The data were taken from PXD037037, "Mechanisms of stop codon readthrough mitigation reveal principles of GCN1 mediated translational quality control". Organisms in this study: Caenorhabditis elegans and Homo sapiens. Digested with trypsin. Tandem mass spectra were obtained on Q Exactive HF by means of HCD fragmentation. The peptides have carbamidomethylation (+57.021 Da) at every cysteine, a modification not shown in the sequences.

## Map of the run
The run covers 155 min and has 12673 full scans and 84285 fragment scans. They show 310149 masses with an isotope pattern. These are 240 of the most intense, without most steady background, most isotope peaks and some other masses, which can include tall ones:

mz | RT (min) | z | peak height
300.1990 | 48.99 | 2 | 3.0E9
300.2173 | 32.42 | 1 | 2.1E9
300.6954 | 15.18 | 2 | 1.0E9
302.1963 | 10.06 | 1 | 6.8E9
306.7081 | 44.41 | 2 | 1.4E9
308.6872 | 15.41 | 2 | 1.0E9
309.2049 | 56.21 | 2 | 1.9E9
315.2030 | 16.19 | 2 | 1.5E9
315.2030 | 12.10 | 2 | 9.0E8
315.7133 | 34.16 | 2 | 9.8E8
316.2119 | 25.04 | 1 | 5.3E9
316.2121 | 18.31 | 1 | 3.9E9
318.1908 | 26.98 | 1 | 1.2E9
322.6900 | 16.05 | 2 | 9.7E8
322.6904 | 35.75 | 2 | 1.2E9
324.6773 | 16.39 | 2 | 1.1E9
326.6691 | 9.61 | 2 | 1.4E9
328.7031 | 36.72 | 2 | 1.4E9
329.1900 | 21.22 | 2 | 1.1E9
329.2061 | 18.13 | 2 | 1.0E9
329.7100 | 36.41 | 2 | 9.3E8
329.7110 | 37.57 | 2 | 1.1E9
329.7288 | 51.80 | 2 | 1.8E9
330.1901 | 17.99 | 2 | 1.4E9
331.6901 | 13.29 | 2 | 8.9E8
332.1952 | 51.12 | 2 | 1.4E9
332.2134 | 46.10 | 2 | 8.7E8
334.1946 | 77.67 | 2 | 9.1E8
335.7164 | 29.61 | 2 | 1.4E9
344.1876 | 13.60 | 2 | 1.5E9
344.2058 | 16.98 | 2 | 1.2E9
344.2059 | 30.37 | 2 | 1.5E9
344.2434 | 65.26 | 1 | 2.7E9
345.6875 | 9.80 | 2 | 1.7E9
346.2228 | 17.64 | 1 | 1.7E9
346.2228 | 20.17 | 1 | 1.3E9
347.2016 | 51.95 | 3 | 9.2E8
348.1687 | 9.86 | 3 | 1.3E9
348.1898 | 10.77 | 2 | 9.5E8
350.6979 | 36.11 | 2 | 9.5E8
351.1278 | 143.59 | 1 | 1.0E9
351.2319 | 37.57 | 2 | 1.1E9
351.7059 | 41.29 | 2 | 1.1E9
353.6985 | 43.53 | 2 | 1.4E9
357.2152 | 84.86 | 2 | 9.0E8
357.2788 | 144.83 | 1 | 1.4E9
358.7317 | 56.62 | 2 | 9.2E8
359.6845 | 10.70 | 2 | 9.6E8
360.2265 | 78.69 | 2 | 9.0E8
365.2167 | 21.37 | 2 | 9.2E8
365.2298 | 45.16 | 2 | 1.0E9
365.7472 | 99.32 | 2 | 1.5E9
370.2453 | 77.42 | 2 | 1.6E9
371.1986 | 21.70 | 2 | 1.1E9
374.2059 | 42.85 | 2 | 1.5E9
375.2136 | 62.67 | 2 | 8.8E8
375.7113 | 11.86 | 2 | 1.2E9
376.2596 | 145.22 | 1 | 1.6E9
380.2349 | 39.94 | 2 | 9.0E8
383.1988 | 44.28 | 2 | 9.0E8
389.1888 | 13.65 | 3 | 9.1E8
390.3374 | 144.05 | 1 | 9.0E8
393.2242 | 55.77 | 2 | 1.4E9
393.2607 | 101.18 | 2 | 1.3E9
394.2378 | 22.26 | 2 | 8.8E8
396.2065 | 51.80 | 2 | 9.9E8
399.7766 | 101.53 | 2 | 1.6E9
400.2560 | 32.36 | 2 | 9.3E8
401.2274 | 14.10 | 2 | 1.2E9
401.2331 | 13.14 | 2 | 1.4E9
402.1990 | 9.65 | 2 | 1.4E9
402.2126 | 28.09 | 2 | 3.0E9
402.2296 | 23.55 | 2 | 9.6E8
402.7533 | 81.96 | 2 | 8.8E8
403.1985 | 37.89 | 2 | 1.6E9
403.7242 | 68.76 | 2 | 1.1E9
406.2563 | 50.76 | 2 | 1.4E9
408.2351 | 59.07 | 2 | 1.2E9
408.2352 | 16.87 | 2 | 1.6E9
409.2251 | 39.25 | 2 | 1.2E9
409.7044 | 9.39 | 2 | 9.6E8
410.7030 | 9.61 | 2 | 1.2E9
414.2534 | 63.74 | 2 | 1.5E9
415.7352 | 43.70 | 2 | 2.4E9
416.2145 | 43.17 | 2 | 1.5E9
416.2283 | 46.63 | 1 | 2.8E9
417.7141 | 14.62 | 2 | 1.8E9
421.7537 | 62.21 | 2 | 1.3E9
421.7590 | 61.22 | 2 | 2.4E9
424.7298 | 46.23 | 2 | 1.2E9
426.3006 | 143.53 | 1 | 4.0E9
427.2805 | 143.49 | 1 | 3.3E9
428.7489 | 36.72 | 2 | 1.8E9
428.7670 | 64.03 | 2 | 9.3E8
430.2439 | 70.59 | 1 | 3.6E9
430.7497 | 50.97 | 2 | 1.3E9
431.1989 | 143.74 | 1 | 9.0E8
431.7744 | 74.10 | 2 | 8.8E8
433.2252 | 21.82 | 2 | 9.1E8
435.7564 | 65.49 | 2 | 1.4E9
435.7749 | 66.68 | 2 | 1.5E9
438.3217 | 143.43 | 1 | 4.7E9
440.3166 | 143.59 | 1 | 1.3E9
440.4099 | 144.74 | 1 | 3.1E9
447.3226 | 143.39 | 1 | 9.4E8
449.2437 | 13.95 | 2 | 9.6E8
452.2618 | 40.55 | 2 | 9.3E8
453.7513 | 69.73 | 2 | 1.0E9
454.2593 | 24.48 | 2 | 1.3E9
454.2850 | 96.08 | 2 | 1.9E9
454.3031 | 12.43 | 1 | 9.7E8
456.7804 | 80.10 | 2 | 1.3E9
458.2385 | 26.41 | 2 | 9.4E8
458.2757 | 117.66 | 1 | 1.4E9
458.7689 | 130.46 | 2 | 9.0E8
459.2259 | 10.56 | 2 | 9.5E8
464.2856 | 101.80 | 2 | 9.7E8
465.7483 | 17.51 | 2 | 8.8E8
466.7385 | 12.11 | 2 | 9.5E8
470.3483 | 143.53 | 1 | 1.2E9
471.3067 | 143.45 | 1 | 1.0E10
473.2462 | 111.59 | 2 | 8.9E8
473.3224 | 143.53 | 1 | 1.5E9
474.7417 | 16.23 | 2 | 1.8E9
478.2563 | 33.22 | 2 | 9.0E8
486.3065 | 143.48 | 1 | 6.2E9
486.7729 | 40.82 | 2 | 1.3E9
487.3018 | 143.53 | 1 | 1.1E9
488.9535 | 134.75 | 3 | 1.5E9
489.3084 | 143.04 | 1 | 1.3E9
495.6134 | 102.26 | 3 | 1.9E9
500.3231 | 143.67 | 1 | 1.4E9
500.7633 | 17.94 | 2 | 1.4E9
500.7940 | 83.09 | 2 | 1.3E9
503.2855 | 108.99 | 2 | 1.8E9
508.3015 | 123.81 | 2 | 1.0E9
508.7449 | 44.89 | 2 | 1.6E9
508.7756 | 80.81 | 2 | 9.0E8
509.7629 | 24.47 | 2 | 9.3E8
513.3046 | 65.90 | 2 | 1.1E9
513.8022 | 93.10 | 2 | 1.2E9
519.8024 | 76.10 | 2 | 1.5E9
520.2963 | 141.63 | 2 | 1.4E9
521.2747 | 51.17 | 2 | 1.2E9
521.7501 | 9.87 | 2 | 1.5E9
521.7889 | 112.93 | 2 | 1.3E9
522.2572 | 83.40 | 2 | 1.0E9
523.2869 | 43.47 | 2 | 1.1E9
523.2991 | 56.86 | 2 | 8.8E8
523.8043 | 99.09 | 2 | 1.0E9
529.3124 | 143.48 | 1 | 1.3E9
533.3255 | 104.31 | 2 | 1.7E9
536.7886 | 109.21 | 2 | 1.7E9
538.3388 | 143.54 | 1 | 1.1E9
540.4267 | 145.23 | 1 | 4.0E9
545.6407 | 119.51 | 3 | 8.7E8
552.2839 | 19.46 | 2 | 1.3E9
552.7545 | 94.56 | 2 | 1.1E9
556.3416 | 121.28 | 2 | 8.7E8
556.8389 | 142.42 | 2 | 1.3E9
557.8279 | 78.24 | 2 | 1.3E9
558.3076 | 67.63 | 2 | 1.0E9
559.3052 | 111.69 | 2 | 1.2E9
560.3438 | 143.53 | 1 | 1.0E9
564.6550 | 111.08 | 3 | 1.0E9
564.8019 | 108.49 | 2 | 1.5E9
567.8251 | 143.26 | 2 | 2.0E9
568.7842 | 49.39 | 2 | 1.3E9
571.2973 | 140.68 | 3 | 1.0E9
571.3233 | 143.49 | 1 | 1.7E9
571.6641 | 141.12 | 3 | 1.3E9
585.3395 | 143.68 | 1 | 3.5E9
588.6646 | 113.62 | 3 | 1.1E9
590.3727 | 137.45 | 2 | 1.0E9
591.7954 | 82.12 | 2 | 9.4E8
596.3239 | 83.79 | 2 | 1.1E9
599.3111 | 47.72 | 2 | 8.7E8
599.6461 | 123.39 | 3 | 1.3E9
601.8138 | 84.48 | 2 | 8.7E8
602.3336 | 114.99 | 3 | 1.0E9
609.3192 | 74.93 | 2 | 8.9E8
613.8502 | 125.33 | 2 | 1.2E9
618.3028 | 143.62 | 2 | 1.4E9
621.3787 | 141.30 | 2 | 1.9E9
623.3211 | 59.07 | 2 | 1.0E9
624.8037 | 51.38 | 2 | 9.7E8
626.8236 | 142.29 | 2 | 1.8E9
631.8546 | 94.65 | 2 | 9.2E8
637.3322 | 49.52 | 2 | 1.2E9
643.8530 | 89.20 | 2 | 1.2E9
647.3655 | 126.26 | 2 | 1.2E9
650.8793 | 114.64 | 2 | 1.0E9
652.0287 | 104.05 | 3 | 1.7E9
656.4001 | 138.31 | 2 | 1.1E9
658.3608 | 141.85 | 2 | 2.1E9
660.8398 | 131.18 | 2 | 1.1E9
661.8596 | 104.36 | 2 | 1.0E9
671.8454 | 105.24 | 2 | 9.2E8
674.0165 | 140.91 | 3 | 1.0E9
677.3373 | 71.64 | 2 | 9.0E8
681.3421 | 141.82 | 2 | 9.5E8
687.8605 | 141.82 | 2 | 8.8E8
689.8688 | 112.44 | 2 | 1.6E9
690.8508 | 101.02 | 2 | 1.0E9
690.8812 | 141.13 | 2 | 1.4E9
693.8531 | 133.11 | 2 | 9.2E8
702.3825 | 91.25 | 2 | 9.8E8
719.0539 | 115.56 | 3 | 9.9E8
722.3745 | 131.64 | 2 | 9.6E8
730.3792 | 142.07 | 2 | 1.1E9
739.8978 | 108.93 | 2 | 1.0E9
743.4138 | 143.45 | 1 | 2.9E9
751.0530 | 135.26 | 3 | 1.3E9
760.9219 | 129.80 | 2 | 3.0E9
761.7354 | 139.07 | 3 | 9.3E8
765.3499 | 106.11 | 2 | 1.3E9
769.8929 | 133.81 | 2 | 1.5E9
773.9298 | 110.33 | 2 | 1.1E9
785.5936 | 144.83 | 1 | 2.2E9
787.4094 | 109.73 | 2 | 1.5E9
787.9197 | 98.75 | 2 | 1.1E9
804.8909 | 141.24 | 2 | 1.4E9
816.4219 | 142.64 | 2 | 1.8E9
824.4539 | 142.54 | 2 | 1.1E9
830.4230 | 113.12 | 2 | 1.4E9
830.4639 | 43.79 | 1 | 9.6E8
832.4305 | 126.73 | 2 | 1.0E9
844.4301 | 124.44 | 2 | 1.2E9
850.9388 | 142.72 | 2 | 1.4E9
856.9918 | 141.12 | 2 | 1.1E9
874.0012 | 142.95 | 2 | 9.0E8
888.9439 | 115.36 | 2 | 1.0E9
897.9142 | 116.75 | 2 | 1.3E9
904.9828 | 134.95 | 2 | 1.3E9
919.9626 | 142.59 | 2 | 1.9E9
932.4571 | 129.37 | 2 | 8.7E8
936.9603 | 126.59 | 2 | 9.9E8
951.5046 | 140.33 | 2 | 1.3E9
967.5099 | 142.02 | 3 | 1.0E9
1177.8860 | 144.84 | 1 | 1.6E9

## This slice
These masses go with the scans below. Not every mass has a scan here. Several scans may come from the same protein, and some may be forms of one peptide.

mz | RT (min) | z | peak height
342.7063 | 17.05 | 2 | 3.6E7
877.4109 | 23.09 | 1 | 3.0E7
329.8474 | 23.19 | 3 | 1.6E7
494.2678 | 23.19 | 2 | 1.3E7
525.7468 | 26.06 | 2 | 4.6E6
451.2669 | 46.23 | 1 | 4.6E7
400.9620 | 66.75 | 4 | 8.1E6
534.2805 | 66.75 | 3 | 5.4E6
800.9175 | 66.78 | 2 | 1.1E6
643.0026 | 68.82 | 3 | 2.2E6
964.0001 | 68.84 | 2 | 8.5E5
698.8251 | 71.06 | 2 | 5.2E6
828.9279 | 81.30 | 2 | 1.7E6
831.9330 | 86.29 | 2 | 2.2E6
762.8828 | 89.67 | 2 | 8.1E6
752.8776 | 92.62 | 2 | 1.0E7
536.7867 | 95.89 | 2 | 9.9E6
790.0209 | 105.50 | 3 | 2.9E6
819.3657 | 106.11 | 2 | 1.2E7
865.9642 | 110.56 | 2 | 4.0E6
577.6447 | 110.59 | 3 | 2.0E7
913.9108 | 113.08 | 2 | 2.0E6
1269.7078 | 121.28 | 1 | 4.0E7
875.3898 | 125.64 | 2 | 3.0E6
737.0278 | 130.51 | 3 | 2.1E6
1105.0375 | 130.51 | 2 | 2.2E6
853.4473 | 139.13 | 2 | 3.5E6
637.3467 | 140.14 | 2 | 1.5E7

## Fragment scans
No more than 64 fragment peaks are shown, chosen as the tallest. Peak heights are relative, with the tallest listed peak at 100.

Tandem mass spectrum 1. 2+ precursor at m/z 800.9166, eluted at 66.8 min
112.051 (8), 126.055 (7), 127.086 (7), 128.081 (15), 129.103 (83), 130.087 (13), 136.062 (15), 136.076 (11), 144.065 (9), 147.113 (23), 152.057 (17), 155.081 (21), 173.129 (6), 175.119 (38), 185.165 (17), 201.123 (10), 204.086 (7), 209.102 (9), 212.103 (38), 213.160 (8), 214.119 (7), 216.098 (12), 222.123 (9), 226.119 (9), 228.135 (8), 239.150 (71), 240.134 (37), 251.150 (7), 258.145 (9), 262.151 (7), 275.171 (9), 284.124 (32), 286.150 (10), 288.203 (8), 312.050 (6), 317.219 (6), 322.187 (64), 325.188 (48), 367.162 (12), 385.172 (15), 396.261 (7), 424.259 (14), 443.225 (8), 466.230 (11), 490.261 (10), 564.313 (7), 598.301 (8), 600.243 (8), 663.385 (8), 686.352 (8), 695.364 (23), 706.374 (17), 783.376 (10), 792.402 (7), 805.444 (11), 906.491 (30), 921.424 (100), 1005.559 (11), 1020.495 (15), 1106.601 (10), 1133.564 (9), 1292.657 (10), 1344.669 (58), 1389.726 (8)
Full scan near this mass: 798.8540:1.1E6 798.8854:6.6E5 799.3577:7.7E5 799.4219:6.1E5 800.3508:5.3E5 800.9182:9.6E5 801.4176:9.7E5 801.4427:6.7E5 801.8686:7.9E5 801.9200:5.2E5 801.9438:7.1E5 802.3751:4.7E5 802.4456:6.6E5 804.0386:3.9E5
Best match: QKPNLVPSHYDFR
Match probability: 99%
Competing matches: none close
Interpreted peaks: 136.076 = Y immonium | 175.119 = y_1 | 239.150 = b_2-H2O | 240.134 = b_2-NH3 | 322.187 = y_2 | 325.188 = internal PNL | 424.259 = internal PNLV | 564.313 = b_5-NH3 | 600.243 = internal PSHYD | 663.385 = b_6-NH3 | 792.402 = precursor-NH3²⁺ | 921.424 = y_7 | 1020.495 = y_8 | 1133.564 = y_9 | 1344.669 = y_11
Likely also present: IVPGETVTVTQTTQK, 2+, precursor 801.44. Ions: 147.113 = y_1 | 213.160 = b_2 | 275.171 = y_2 | 706.374 = y_6 | 805.444 = y_7 | 906.491 = y_8 | 1005.559 = y_9 | 1106.601 = y_10 | 1389.726 = y_13

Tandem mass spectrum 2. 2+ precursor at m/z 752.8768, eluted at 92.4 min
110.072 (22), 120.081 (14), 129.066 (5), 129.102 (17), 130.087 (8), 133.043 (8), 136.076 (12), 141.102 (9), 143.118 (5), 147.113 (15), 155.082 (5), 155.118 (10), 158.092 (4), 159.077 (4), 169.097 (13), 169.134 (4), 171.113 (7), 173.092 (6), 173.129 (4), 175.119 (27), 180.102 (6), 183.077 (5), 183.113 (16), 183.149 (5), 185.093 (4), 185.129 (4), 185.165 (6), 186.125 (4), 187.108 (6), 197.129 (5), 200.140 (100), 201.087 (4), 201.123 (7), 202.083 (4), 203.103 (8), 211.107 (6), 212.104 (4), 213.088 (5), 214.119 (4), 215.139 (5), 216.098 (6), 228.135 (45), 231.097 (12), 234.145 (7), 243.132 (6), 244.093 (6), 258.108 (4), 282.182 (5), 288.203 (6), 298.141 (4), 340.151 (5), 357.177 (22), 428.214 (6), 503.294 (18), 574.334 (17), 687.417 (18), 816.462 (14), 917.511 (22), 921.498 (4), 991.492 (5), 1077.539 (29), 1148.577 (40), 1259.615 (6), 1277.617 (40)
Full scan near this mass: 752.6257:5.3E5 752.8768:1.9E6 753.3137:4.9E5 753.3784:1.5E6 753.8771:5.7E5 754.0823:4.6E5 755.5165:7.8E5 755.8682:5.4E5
Best match: NIEACTELASQIR
Match probability: 99%
Competing matches: none close
Interpreted peaks: 133.043 = C(cam) immonium | 158.092 = y_1-NH3 | 159.077 = internal AS | 173.092 = internal EA-CO | 175.119 = y_1 | 183.077 = internal EA-H2O | 185.129 = internal LA | 200.140 = a_2 | 201.087 = internal EA | 203.103 = internal TE-CO | 211.107 = b_2-NH3 | 213.088 = internal TE-H2O | 216.098 = internal SQ | 228.135 = b_2 | 231.097 = internal TE | 288.203 = y_2 | 340.151 = b_3-NH3 | 357.177 = b_3 | 428.214 = b_4 | 503.294 = y_4 | 574.334 = y_5 | 687.417 = y_6 | 816.462 = y_7 | 917.511 = y_8 | 1077.539 = y_9 | 1148.577 = y_10 | 1259.615 = y_11-H2O | 1277.617 = y_11

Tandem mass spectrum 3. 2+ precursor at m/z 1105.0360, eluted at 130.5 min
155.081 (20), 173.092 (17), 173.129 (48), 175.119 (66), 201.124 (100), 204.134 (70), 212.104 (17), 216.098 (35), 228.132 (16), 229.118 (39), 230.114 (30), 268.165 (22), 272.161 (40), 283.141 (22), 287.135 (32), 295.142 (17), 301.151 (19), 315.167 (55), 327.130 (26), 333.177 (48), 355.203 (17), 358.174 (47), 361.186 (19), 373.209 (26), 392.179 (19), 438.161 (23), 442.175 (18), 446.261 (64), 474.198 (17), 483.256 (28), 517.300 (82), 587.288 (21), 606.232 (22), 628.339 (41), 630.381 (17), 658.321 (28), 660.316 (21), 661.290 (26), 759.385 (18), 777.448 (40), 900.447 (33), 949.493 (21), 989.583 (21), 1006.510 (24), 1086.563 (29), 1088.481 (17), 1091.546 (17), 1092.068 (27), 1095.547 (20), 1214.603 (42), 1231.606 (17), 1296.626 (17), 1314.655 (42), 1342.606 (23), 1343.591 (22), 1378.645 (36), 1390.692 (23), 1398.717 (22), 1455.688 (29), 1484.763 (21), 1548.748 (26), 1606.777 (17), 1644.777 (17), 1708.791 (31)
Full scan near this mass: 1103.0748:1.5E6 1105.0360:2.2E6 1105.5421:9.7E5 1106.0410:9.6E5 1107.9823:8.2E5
Best match: SIATQCGIM(ox)QPGGDFLALEGK
Match probability: 99%
Competing matches: none close
Interpreted peaks: 155.081 = internal PG | 173.092 = internal AT | 173.129 = a_2 | 201.124 = b_2 | 204.134 = y_2 | 212.104 = internal PGG | 230.114 = internal TQ | 272.161 = b_3 | 283.141 = internal QPG | 301.151 = internal ATQ | 315.167 = y_3-H2O | 327.130 = internal PGGD | 333.177 = y_3 | 355.203 = b_4-H2O | 373.209 = b_4 | 446.261 = y_4 | 474.198 = internal PGGDF | 483.256 = b_5-H2O | 517.300 = y_5 | 630.381 = y_6 | 661.290 = b_6 | 777.448 = y_7 | 949.493 = y_9 | 1006.510 = y_10 | 1086.563 = y_11-NH3 | 1088.481 = b_10-H2O | 1214.603 = y_12-NH3 | 1378.645 = y_13 | 1484.763 = y_15-CH4SO | 1548.748 = y_15 | 1708.791 = y_16

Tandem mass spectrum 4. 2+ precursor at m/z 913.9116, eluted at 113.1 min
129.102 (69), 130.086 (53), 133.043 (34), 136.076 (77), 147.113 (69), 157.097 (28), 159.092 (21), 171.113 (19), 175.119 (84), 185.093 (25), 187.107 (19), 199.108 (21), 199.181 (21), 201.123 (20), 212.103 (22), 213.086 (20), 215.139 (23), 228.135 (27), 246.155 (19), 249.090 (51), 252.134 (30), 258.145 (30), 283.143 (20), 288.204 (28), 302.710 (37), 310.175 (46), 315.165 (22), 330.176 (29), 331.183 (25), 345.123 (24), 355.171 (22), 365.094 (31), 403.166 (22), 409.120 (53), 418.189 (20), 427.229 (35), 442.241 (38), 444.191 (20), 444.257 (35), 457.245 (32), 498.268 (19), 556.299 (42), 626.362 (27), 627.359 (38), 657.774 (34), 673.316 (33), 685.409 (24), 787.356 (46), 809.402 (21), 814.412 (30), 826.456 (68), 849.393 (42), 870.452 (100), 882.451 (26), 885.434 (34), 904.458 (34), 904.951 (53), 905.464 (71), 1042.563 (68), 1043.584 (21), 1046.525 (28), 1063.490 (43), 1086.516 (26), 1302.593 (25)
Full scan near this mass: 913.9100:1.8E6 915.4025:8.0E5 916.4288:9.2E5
Best match: M(ox)TCVQQYINSEFYK
Match probability: 99%
Competing matches: none close
Interpreted peaks: 129.102 = y_1-H2O | 130.086 = y_1-NH3 | 133.043 = C(cam) immonium | 136.076 = Y immonium | 147.113 = y_1 | 185.093 = b_2-CH4SO | 249.090 = b_2 | 310.175 = y_2 | 315.165 = internal INS | 345.123 = b_3-CH4SO | 409.120 = b_3 | 444.191 = b_4-CH4SO | 457.245 = y_3 | 673.316 = y_5 | 787.356 = y_6 | 1302.593 = y_10-NH3

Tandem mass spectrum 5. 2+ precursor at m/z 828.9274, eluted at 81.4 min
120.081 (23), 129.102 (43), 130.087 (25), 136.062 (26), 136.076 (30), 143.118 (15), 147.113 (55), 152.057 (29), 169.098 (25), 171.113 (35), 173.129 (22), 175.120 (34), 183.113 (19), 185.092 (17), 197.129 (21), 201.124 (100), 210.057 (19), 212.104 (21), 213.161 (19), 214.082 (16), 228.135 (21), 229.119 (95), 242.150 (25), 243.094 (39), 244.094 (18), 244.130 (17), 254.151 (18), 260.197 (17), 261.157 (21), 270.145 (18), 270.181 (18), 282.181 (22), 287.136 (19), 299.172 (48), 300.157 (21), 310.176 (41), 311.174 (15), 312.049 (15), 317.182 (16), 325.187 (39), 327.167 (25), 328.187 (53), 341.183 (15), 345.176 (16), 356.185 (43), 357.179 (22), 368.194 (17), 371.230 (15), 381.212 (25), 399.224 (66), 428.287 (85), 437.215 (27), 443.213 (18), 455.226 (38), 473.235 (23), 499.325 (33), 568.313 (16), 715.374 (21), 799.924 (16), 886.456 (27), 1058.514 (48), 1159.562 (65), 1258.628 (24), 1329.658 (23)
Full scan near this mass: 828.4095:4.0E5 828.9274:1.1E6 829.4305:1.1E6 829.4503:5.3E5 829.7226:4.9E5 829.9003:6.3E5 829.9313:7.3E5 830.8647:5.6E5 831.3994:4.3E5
Best match: EVVAVTGDGTNDAPALK
Match probability: 99%
Competing matches: none close
Interpreted peaks: 129.102 = y_1-H2O | 130.087 = y_1-NH3 | 143.118 = internal VA-CO | 147.113 = y_1 | 169.098 = internal AP | 171.113 = internal VA | 201.124 = a_2 | 229.119 = b_2 | 260.197 = y_2 | 270.181 = internal VVA | 282.181 = internal PAL | 310.176 = b_3-H2O | 328.187 = b_3 | 371.230 = a_4 | 381.212 = b_4-H2O | 399.224 = b_4 | 428.287 = y_4 | 499.325 = y_5 | 886.456 = y_9 | 1058.514 = y_11 | 1159.562 = y_12 | 1258.628 = y_13 | 1329.658 = y_14

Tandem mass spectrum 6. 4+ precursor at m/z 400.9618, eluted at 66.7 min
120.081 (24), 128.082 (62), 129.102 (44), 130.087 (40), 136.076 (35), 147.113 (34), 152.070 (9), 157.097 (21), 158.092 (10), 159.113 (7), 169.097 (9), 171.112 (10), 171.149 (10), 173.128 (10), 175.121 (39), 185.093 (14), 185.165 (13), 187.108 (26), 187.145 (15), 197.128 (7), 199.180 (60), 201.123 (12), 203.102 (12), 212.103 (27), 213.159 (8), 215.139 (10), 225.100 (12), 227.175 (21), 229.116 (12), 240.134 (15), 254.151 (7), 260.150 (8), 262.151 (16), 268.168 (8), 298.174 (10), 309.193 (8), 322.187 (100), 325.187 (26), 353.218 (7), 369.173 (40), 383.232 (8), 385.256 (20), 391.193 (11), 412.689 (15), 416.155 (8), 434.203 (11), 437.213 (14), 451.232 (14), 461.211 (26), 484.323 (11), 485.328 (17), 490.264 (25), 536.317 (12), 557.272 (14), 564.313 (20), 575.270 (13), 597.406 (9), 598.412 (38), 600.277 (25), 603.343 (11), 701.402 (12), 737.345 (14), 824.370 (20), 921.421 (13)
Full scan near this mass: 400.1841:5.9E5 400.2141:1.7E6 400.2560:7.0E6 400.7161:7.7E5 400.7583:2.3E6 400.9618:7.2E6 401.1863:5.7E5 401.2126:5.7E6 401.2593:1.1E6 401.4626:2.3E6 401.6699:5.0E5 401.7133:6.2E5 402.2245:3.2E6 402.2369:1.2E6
Same neutral mass as scan 1, in a different charge state and at about the same time. Shared peaks include scan 1's y_1, y_2 and y_7.
Best match: QKPNLVPSHYDFR
Match probability: 99%
Competing matches: none close
Interpreted peaks: 120.081 = b_2-H2O²⁺ | 136.076 = Y immonium | 158.092 = y_1-NH3 | 169.097 = b_3-NH3²⁺ | 175.121 = y_1 | 240.134 = b_2-NH3 | 322.187 = y_2 | 325.187 = internal PNL | 369.173 = y_5²⁺ | 412.689 = y_6²⁺ | 416.155 = internal HYD | 437.213 = y_3 | 451.232 = b_4-NH3 | 461.211 = y_7²⁺ | 564.313 = b_5-NH3 | 600.277 = y_4 | 737.345 = y_5 | 824.370 = y_6 | 921.421 = y_7

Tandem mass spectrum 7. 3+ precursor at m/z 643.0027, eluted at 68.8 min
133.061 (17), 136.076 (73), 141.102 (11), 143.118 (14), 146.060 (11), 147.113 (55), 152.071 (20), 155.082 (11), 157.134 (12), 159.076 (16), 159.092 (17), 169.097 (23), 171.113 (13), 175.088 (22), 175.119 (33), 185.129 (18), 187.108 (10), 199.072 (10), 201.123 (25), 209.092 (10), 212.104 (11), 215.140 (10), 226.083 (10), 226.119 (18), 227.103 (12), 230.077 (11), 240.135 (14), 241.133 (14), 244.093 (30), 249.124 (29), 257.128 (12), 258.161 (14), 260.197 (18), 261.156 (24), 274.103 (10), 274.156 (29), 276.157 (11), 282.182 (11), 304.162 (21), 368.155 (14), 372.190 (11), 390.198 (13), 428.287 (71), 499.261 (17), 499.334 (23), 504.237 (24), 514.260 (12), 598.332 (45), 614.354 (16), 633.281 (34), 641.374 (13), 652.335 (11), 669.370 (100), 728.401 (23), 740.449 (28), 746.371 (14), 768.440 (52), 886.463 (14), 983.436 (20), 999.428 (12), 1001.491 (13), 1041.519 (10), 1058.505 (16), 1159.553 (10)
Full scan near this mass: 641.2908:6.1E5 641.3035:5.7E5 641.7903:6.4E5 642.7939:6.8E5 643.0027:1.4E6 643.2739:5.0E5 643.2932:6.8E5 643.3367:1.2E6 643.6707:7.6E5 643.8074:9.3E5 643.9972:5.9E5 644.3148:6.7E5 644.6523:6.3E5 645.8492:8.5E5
Compared with scan 5, this peptide measures about 270.15 Da heavier. Recurring here: scan 5's y_1, y_2, y_4, y_9, y_11 and y_12. Shifted by that mass: that scan's b_2 to 499.261 (b_4 here), b_3 to 598.332 (b_5 here), b_4 to 669.370 (b_6 here).
Best match: NREVVAVTGDGTNDAPALK
Match probability: 99%
Competing matches: none close
Interpreted peaks: 147.113 = y_1 | 230.077 = internal GDG | 240.135 = internal APA | 241.133 = b_4-H2O²⁺ | 260.197 = y_2 | 274.103 = internal TGD | 282.182 = internal PAL | 428.287 = y_4 | 499.261 = b_4 | 598.332 = b_5 | 614.354 = y_6 | 641.374 = a_6 | 652.335 = b_6-NH3 | 669.370 = b_6 | 728.401 = y_7 | 768.440 = b_7 | 886.463 = y_9 | 1001.491 = y_10 | 1041.519 = b_10 | 1058.505 = y_11 | 1159.553 = y_12

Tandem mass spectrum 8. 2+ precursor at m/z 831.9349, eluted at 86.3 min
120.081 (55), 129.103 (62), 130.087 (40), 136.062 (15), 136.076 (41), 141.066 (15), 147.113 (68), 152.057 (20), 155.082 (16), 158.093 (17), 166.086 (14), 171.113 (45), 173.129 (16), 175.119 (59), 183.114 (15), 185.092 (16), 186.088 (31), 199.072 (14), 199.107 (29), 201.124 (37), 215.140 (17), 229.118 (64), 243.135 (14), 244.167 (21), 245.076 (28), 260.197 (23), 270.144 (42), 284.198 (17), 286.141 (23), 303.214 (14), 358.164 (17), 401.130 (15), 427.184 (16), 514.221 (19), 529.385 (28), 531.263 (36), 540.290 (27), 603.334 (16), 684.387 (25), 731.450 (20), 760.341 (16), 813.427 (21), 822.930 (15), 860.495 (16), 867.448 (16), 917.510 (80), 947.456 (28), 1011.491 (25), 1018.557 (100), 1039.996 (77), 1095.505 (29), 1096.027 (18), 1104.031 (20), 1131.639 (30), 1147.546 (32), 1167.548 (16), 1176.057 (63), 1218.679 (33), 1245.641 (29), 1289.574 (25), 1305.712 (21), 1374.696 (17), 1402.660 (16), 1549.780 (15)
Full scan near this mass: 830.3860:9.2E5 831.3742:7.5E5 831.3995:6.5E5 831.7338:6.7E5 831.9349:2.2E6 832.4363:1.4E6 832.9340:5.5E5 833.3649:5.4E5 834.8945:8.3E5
Best match: IDESSLTGESDLIRK
Match probability: 99%
Competing matches: none close
Interpreted peaks: 129.103 = y_1-H2O | 130.087 = y_1-NH3 | 147.113 = y_1 | 201.124 = a_2 | 229.118 = b_2 | 303.214 = y_2 | 358.164 = b_3 | 427.184 = b_4-H2O | 514.221 = b_5-H2O | 529.385 = y_4 | 731.450 = y_6 | 822.930 = precursor-H2O²⁺ | 860.495 = y_7 | 917.510 = y_8 | 1018.557 = y_9 | 1131.639 = y_10 | 1218.679 = y_11 | 1305.712 = y_12 | 1549.780 = y_14
Likely also present: SSIESGDNIRDDLLK, 2+, precursor 831.42. Ions: 260.197 = y_2 | 603.334 = y_5 | 1289.574 = b_12 | 1374.696 = y_12 | 1402.660 = b_13

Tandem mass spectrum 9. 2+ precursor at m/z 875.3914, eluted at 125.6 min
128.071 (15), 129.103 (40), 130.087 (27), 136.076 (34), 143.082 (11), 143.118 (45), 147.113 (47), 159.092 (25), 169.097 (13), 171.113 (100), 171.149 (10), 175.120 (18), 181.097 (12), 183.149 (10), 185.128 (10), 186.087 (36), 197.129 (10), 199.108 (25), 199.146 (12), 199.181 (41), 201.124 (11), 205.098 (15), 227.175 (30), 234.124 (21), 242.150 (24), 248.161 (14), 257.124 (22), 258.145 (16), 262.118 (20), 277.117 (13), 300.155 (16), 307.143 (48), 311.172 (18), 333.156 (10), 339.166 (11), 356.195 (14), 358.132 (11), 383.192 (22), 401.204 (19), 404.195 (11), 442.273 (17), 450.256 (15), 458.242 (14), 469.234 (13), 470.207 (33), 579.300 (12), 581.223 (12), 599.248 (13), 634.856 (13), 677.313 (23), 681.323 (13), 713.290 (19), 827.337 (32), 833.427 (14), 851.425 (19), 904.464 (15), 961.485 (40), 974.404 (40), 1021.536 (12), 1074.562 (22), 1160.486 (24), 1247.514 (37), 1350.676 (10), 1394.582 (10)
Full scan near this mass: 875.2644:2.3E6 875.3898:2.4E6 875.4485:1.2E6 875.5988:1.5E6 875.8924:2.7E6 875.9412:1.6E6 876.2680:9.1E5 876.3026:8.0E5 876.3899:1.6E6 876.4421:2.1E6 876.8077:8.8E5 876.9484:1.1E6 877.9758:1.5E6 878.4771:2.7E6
Best match: VAANFSWFNNEYCK
Match probability: 99%
Competing matches: none close
Interpreted peaks: 129.103 = y_1-H2O | 130.087 = y_1-NH3 | 136.076 = Y immonium | 143.082 = internal AA | 143.118 = a_2 | 147.113 = y_1 | 159.092 = W immonium | 171.113 = b_2 | 186.087 = internal AN | 234.124 = internal NF-CO | 242.150 = b_3 | 257.124 = internal AAN | 262.118 = internal NF | 307.143 = y_2 | 333.156 = internal ANF | 339.166 = b_4-NH3 | 356.195 = b_4 | 404.195 = internal AANF | 470.207 = y_3 | 599.248 = y_4 | 713.290 = y_5 | 827.337 = y_6 | 974.404 = y_7 | 1160.486 = y_8 | 1247.514 = y_9 | 1394.582 = y_10

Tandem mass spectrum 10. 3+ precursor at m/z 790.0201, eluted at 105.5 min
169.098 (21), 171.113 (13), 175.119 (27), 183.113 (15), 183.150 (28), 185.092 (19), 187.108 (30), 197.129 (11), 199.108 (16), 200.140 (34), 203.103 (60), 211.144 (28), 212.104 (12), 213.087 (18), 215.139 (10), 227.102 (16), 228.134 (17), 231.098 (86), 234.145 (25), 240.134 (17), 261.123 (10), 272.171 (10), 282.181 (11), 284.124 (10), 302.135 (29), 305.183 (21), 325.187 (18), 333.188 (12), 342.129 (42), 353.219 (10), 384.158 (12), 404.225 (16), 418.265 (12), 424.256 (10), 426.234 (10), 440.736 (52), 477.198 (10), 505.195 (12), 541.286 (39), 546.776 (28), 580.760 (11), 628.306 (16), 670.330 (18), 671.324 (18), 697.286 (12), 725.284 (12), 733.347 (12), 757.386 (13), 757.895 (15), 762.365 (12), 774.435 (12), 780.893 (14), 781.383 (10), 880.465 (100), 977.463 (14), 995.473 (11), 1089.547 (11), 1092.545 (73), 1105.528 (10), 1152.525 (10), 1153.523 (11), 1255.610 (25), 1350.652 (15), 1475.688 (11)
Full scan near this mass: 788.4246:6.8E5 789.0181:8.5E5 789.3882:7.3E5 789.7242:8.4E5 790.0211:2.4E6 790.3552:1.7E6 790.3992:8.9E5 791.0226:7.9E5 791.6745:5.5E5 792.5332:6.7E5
Best match: TEASPEDYGYYPDPLEHATGR
Match probability: 99%
Competing matches: none close
Interpreted peaks: 175.119 = y_1 | 183.150 = internal PL-CO | 185.092 = internal SP | 199.108 = internal PE-CO | 203.103 = a_2 | 211.144 = internal PL | 213.087 = b_2-H2O | 227.102 = internal PE | 231.098 = b_2 | 261.123 = internal YP | 284.124 = b_3-H2O | 302.135 = b_3 | 333.188 = y_3 | 342.129 = internal PED | 384.158 = internal YGY | 404.225 = y_4 | 440.736 = y_8²⁺ | 505.195 = internal PEDY | 541.286 = y_5 | 546.776 = y_10²⁺ | 628.306 = y_11²⁺ | 670.330 = y_6 | 880.465 = y_8 | 1092.545 = y_10 | 1255.610 = y_11 | 1475.688 = y_13

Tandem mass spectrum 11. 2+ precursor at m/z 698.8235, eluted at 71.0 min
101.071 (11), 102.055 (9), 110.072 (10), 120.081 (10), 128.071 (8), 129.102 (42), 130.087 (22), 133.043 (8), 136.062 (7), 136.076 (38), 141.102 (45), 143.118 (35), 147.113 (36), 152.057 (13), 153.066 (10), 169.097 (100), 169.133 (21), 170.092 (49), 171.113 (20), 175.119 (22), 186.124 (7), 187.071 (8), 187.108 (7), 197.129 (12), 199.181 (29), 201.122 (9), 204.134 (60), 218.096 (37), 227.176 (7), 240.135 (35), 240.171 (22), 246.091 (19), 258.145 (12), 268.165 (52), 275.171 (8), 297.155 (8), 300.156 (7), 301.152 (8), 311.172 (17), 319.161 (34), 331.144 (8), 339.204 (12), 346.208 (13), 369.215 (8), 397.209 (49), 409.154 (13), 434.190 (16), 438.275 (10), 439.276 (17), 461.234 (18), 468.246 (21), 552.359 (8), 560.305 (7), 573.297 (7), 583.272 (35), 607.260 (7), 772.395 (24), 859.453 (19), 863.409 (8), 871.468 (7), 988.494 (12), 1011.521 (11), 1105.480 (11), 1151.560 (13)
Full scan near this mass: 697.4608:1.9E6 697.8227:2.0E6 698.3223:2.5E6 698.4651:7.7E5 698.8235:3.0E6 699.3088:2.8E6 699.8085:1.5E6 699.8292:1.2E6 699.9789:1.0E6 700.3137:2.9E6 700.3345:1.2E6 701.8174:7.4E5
Best match: NMYEGELVDAQK
Match probability: 99%
Competing matches: none close
Interpreted peaks: 101.071 = Q immonium | 102.055 = E immonium | 129.102 = y_1-H2O | 130.087 = y_1-NH3 | 136.076 = Y immonium | 147.113 = y_1 | 218.096 = a_2 | 246.091 = b_2 | 258.145 = y_2-NH3 | 275.171 = y_2 | 300.156 = internal GEL | 346.208 = y_3 | 409.154 = b_3 | 461.234 = y_4 | 560.305 = y_5 | 859.453 = y_8 | 988.494 = y_9 | 1151.560 = y_10

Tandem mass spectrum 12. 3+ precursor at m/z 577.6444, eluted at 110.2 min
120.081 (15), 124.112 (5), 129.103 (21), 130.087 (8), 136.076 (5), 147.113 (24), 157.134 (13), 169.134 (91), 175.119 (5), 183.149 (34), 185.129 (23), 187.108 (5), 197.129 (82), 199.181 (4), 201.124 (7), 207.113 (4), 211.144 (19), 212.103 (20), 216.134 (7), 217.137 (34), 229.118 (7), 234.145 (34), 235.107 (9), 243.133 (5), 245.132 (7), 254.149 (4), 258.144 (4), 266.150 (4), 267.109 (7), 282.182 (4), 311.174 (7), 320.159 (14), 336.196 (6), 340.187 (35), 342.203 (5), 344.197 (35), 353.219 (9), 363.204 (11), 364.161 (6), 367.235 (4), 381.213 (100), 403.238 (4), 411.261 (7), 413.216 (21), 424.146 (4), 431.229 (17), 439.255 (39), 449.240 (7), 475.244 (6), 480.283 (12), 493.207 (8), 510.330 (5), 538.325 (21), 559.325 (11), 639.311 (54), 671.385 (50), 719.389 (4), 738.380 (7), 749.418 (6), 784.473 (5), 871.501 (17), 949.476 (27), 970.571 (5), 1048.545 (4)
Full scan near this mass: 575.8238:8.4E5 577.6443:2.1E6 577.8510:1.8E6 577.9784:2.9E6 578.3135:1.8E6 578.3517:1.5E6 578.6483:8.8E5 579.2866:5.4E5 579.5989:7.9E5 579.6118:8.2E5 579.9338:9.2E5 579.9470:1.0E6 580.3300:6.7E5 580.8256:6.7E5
Best match: LMPIEVVPNVPEHEK
Match probability: 99%
Competing matches: none close
Interpreted peaks: 129.103 = y_1-H2O | 130.087 = y_1-NH3 | 147.113 = y_1 | 207.113 = y_3²⁺ | 217.137 = a_2 | 245.132 = b_2 | 258.144 = y_2-H2O | 311.174 = internal VPN | 320.159 = y_5²⁺ | 340.187 = internal PIE | 342.203 = internal IEV | 364.161 = internal PEH | 413.216 = y_3 | 439.255 = internal PIEV | 475.244 = y_8²⁺ | 493.207 = internal PEHE | 538.325 = internal PIEVV | 639.311 = y_5 | 719.389 = b_13-H2O²⁺ | 738.380 = y_6 | 949.476 = y_8 | 1048.545 = y_9

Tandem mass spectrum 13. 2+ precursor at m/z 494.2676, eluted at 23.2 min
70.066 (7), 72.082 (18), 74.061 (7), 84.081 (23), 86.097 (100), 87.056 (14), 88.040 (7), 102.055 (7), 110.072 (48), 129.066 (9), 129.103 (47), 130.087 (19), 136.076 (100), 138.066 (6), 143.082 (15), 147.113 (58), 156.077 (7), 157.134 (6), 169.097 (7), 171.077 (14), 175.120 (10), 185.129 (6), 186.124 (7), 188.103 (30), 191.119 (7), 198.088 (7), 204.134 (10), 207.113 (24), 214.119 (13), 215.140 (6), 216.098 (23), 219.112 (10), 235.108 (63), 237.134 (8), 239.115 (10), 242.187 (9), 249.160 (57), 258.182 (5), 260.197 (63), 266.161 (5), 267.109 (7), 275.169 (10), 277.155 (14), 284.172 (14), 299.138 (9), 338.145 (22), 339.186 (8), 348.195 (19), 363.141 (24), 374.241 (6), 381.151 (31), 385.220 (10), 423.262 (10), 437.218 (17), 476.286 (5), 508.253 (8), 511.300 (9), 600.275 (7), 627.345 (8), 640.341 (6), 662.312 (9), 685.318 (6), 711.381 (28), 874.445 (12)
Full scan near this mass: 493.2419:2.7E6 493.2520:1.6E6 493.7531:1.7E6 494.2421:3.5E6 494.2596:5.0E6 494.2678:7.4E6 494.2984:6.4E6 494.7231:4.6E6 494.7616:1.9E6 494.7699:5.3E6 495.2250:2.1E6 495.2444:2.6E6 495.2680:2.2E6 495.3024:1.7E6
Best match: LYAEHVAGK
Match probability: 99%
Competing matches: none close
Interpreted peaks: 72.082 = V immonium | 84.081 = K-NH3 immonium | 86.097 = L/I immonium | 102.055 = E immonium | 110.072 = H immonium | 129.066 = internal AG | 129.103 = y_1-H2O | 130.087 = y_1-NH3 | 136.076 = Y immonium | 147.113 = y_1 | 186.124 = y_2-H2O | 204.134 = y_2 | 207.113 = internal YA-CO | 235.108 = internal YA | 237.134 = internal HV | 239.115 = internal EH-CO | 249.160 = a_2 | 267.109 = internal EH | 275.169 = y_3 | 277.155 = b_2 | 338.145 = internal AEH | 348.195 = b_3 | 374.241 = y_4 | 437.218 = internal AEHV | 511.300 = y_5 | 640.341 = y_6 | 711.381 = y_7 | 874.445 = y_8

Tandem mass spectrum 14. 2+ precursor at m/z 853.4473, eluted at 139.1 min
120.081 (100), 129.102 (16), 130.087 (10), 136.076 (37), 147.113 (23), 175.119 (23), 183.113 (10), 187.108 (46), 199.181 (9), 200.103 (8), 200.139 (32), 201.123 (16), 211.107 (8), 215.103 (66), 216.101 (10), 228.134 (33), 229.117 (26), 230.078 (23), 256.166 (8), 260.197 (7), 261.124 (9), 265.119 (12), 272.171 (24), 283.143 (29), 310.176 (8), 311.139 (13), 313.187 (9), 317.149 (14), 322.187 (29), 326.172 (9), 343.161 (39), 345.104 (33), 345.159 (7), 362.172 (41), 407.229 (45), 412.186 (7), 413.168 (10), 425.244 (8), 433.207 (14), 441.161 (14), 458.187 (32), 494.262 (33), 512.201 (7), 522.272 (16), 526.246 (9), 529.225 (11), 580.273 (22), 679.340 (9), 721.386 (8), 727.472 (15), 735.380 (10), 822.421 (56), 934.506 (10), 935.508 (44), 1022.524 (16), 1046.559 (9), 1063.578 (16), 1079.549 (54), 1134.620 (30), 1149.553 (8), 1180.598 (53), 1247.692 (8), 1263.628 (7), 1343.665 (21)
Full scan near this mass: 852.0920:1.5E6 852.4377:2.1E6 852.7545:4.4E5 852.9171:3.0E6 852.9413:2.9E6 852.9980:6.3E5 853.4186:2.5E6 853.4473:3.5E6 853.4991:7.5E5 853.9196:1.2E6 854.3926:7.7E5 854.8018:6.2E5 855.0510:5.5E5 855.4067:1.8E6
Best match: IDNDLAQLTNLSPYK via the M+1 peak
Match probability: 99%
Competing matches: none close
Interpreted peaks: 129.102 = y_1-H2O | 130.087 = y_1-NH3 | 136.076 = Y immonium | 147.113 = y_1 | 201.123 = a_2 | 211.107 = b_2-H2O | 229.117 = b_2 | 310.176 = y_2 | 313.187 = internal LAQ | 343.161 = b_3 | 345.104 = internal DND | 407.229 = y_3 | 441.161 = b_4-NH3 | 458.187 = b_4 | 494.262 = y_4 | 721.386 = y_6 | 822.421 = y_7 | 935.508 = y_8 | 1046.559 = y_9-NH3 | 1063.578 = y_9 | 1134.620 = y_10 | 1247.692 = y_11

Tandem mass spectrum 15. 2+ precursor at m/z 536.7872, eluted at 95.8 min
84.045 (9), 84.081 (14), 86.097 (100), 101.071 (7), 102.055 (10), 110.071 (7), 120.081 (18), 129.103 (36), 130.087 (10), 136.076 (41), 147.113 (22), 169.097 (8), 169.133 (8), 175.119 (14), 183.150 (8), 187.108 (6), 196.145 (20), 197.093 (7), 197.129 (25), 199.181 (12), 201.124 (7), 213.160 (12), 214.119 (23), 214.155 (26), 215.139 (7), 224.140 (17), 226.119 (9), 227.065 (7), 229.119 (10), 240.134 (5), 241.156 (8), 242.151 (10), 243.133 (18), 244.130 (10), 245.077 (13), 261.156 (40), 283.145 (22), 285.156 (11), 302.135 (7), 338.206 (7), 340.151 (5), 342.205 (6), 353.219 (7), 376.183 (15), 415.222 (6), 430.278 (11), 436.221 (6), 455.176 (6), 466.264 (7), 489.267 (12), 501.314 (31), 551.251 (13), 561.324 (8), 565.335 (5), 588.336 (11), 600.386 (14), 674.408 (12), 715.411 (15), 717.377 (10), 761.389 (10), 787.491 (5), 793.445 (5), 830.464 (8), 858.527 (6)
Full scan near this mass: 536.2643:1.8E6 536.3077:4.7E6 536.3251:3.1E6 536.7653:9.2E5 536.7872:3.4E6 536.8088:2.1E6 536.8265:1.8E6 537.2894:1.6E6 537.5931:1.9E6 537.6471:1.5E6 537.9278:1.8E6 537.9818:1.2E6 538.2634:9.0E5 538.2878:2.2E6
Best match: EDLDVAALAR
Match probability: 99%
Competing matches: none close
Interpreted peaks: 84.045 = E-H2O immonium | 86.097 = L/I immonium | 102.055 = a_1 | 175.119 = y_1 | 227.065 = b_2-H2O | 245.077 = b_2 | 340.151 = b_3-H2O | 430.278 = y_4 | 455.176 = b_4-H2O | 501.314 = y_5 | 600.386 = y_6 | 715.411 = y_7
Likely also present: QLLEVLDNK, 2+, precursor 536.31. Ions: 147.113 = y_1 | 242.151 = b_2 | 261.156 = y_2 | 376.183 = y_3 | 489.267 = y_4 | 588.336 = y_5 | 717.377 = y_6 | 830.464 = y_7

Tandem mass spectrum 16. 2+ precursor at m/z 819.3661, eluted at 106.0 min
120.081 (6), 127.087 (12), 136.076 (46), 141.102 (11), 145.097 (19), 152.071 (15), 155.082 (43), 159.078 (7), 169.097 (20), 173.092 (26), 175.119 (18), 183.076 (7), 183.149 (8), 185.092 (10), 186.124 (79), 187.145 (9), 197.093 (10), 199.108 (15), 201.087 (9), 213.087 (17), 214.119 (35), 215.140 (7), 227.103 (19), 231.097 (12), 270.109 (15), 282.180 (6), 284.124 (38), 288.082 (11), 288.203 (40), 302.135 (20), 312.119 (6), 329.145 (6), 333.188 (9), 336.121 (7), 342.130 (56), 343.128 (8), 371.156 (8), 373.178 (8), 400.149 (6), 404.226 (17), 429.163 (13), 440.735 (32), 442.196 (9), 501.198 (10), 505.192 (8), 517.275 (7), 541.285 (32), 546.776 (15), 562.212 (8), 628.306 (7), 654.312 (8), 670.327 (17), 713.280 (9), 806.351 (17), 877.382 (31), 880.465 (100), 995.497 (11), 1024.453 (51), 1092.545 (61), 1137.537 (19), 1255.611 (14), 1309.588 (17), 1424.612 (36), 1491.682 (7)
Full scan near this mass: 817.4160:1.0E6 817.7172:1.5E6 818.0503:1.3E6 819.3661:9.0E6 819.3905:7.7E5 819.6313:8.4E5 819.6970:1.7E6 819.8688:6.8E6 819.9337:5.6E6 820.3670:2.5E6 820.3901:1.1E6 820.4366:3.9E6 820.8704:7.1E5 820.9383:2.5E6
Best match: NVDGDIFACENDLR
Match probability: 99%
Competing matches: none close
Interpreted peaks: 120.081 = F immonium | 175.119 = y_1 | 186.124 = a_2 | 197.093 = b_2-NH3 | 214.119 = b_2 | 288.082 = internal DGD | 288.203 = y_2 | 312.119 = b_3-NH3 | 329.145 = b_3 | 501.198 = b_5 | 517.275 = y_4 | 628.306 = y_5-H2O | 806.351 = y_6 | 877.382 = y_7 | 1024.453 = y_8 | 1137.537 = y_9 | 1309.588 = y_11 | 1424.612 = y_12

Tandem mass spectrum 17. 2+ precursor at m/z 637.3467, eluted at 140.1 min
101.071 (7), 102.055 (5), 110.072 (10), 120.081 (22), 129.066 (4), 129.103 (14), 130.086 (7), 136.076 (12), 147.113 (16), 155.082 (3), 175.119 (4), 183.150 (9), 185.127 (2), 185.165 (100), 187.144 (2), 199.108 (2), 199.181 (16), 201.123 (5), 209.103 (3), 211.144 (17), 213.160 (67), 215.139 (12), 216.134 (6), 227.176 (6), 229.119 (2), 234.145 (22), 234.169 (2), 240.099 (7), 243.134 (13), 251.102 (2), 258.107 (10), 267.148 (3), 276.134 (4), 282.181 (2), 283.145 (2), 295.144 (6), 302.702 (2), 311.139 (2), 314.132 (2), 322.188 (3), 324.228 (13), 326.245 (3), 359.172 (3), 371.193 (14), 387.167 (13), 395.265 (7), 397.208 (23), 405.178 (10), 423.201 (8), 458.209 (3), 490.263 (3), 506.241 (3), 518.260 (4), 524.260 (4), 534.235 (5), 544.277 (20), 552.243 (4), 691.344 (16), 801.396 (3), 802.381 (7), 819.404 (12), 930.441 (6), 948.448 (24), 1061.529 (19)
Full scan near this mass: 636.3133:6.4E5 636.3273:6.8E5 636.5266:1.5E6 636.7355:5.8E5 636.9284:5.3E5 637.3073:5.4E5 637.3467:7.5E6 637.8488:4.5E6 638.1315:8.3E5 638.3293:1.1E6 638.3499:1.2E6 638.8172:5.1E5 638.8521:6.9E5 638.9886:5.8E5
Best match: VLIEQFFYSK
Match probability: 99%
Competing matches: none close
Interpreted peaks: 101.071 = Q immonium | 102.055 = E immonium | 120.081 = F immonium | 129.103 = y_1-H2O | 130.086 = y_1-NH3 | 136.076 = Y immonium | 147.113 = y_1 | 185.165 = a_2 | 199.181 = internal LI-CO | 213.160 = b_2 | 215.139 = internal IE-CO | 216.134 = y_2-H2O | 227.176 = internal LI | 234.145 = y_2 | 240.099 = internal EQ-H2O | 243.134 = internal IE | 251.102 = internal YS | 258.107 = internal EQ | 267.148 = internal FF-CO | 276.134 = internal QF | 283.145 = internal FY-CO | 295.144 = internal FF | 311.139 = internal FY | 326.245 = b_3 | 371.193 = internal IEQ | 387.167 = internal EQF-H2O | 397.208 = y_3 | 405.178 = internal EQF | 423.201 = internal QFF | 458.209 = internal FFY | 518.260 = internal IEQF | 544.277 = y_4 | 552.243 = internal EQFF | 691.344 = y_5 | 801.396 = y_6-H2O | 802.381 = y_6-NH3 | 819.404 = y_6 | 930.441 = y_7-H2O | 948.448 = y_7 | 1061.529 = y_8

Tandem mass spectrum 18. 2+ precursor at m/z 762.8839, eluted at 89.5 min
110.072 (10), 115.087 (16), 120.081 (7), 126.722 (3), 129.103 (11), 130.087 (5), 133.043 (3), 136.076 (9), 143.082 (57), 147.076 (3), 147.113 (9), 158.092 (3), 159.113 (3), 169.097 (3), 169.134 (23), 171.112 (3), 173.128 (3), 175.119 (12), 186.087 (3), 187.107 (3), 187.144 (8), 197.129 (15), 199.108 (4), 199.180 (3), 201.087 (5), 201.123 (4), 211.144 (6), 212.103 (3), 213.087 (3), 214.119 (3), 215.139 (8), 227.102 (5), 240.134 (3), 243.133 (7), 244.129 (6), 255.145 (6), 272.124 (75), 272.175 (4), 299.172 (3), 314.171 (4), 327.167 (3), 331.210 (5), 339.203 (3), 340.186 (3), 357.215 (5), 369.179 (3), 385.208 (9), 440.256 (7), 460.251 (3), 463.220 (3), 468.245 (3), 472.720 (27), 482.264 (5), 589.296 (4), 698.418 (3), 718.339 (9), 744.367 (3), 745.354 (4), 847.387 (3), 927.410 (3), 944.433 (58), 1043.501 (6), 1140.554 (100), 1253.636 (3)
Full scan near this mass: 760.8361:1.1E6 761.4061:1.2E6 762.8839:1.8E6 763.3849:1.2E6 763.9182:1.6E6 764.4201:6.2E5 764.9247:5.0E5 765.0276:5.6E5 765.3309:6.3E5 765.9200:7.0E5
Best match: AAELPVPEEEEVGR
Match probability: 99%
Competing matches: none close
Interpreted peaks: 115.087 = a_2 | 143.082 = b_2 | 158.092 = y_1-NH3 | 169.134 = internal PV-CO | 175.119 = y_1 | 197.129 = internal PV | 199.108 = internal PE-CO | 201.087 = internal AE | 211.144 = internal LP | 215.139 = internal EL-CO | 227.102 = internal PE | 243.133 = internal EL | 244.129 = a_3 | 272.124 = b_3 | 314.171 = internal AEL | 331.210 = y_3 | 340.186 = internal ELP | 357.215 = a_4 | 385.208 = b_4 | 460.251 = y_4 | 472.720 = y_8²⁺ | 482.264 = b_5 | 589.296 = y_5 | 718.339 = y_6 | 847.387 = y_7 | 927.410 = y_8-NH3 | 944.433 = y_8 | 1043.501 = y_9 | 1140.554 = y_10 | 1253.636 = y_11

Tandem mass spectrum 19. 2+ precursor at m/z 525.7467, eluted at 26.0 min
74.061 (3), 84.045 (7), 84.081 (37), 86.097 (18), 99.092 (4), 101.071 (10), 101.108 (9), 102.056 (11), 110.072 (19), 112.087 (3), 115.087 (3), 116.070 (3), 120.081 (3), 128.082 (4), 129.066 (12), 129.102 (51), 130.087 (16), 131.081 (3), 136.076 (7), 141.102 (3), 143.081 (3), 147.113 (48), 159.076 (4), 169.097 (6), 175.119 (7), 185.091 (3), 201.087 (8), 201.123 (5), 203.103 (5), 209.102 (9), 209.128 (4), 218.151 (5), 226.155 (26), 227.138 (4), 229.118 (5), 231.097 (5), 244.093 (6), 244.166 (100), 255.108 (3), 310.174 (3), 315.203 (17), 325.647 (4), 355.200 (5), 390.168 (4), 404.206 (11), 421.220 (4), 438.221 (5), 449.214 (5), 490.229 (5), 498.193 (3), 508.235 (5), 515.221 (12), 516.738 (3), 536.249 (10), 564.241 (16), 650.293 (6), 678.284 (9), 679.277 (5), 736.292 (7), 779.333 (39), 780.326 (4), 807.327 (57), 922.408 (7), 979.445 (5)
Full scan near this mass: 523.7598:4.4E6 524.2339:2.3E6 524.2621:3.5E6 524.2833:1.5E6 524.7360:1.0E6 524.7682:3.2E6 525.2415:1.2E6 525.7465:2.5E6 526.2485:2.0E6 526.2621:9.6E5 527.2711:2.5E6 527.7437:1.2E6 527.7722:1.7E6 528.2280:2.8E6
Best match: AGDDRYEPK
Match probability: 98%
Competing matches: none close
Interpreted peaks: 84.045 = E-H2O immonium | 84.081 = K-NH3 immonium | 101.071 = a_2 | 101.108 = K immonium | 102.056 = E immonium | 112.087 = R-NH3 immonium | 129.066 = b_2 | 129.102 = y_1-H2O | 130.087 = y_1-NH3 | 136.076 = Y immonium | 147.113 = y_1 | 226.155 = y_2-H2O | 227.138 = y_2-NH3 | 244.093 = b_3 | 244.166 = y_2 | 355.200 = y_3-H2O | 390.168 = internal YEP | 404.206 = y_6²⁺ | 449.214 = internal RYE | 490.229 = y_8²⁺ | 498.193 = b_5-NH3 | 515.221 = b_5 | 516.738 = precursor-H2O²⁺ | 564.241 = internal DRYE | 650.293 = a_6 | 678.284 = b_6 | 779.333 = a_7 | 807.327 = b_7 | 979.445 = y_8

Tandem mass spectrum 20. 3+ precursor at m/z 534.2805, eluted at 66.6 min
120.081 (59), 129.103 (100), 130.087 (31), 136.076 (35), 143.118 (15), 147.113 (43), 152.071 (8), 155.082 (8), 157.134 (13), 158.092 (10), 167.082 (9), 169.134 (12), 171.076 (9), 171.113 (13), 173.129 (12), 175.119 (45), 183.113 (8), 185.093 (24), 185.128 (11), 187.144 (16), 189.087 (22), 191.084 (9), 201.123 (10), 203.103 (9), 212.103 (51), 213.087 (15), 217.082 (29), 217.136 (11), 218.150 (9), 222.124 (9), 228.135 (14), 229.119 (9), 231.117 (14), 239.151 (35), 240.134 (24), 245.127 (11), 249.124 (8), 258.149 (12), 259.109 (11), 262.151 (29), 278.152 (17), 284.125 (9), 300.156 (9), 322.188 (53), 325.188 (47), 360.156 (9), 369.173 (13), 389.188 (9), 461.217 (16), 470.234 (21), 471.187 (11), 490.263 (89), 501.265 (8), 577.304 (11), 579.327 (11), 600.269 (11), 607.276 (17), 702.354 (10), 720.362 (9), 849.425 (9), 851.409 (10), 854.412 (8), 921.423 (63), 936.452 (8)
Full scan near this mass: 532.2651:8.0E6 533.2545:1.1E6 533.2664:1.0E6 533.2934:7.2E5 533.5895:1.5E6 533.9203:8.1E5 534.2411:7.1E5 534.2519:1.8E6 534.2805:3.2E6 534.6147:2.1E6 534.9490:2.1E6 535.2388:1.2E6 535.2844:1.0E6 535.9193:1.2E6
The same neutral mass as scan 1, at another charge and at about the same time. Shared peaks include scan 1's y_1, y_2 and y_7.
Best match: QKPNLVPSHYDFR
Match probability: 90%
Competing matches: none close
Interpreted peaks: 120.081 = b_2-H2O²⁺ | 136.076 = Y immonium | 158.092 = y_1-NH3 | 175.119 = y_1 | 239.151 = b_2-H2O | 240.134 = b_2-NH3 | 322.188 = y_2 | 325.188 = internal PNL | 369.173 = y_5²⁺ | 461.217 = y_7²⁺ | 921.423 = y_7

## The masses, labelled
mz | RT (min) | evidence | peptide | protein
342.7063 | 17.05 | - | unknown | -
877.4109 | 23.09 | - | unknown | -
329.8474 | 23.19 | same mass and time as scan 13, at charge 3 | LYAEHVAGK | cct-8
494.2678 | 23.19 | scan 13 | LYAEHVAGK | cct-8
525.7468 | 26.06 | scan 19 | AGDDRYEPK | cox-5b
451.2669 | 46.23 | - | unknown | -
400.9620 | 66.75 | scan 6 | QKPNLVPSHYDFR | cox-5b
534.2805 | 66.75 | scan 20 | QKPNLVPSHYDFR | cox-5b
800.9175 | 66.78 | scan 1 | QKPNLVPSHYDFR | cox-5b
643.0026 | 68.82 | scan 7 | NREVVAVTGDGTNDAPALK | mca-2
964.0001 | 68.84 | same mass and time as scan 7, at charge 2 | NREVVAVTGDGTNDAPALK | mca-2
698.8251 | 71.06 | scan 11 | NMYEGELVDAQK | ifa-1
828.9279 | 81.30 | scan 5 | EVVAVTGDGTNDAPALK | mca-2
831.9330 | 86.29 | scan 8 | IDESSLTGESDLIRK | mca-2
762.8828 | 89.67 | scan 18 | AAELPVPEEEEVGR | mca-2
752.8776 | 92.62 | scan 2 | NIEACTELASQIR | cct-8
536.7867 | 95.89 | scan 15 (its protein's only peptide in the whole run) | EDLDVAALAR | zipt-11 (rests on one peptide)
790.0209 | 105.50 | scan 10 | TEASPEDYGYYPDPLEHATGR | cox-5b
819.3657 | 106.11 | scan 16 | NVDGDIFACENDLR | mrpl-49
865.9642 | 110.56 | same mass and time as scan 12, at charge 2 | LMPIEVVPNVPEHEK | mrpl-49
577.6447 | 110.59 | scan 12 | LMPIEVVPNVPEHEK | mrpl-49
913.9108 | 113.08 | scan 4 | M(ox)TCVQQYINSEFYK | mca-2
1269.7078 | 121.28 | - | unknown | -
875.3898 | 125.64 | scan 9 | VAANFSWFNNEYCK | nsph-4.2
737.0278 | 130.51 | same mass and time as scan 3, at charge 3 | SIATQCGIM(ox)QPGGDFLALEGK | mca-2
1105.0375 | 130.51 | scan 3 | SIATQCGIM(ox)QPGGDFLALEGK | mca-2
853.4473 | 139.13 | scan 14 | IDNDLAQLTNLSPYK via the M+1 peak | mig-22
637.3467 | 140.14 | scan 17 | VLIEQFFYSK | mrpl-49

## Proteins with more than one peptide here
- Scans 1, 6, 10, 19 and 20: 3 peptides of COX5B-domain-containing protein (cox-5b, P90849). These scans cover residues 29-49, 59-67 and 78-90 of its 132 residues.
- Scans 2 and 13: 2 peptides of T-complex protein 1 subunit theta (cct-8, Q9N358). These scans cover residues 31-43 and 467-475 of its 548 residues.
- Scans 3, 4, 5, 7, 8 and 18: 6 peptides of Calcium-transporting ATPase (mca-2, O76833). These scans cover residues 210-224, 296-309, 434-447, 678-698 and 749-767 of its 1158 residues.
- Scans 12, 16 and 17: 3 peptides of Large ribosomal subunit protein mL49 (mrpl-49, Q21939). These scans cover residues 62-76, 133-146 and 176-185 of its 187 residues.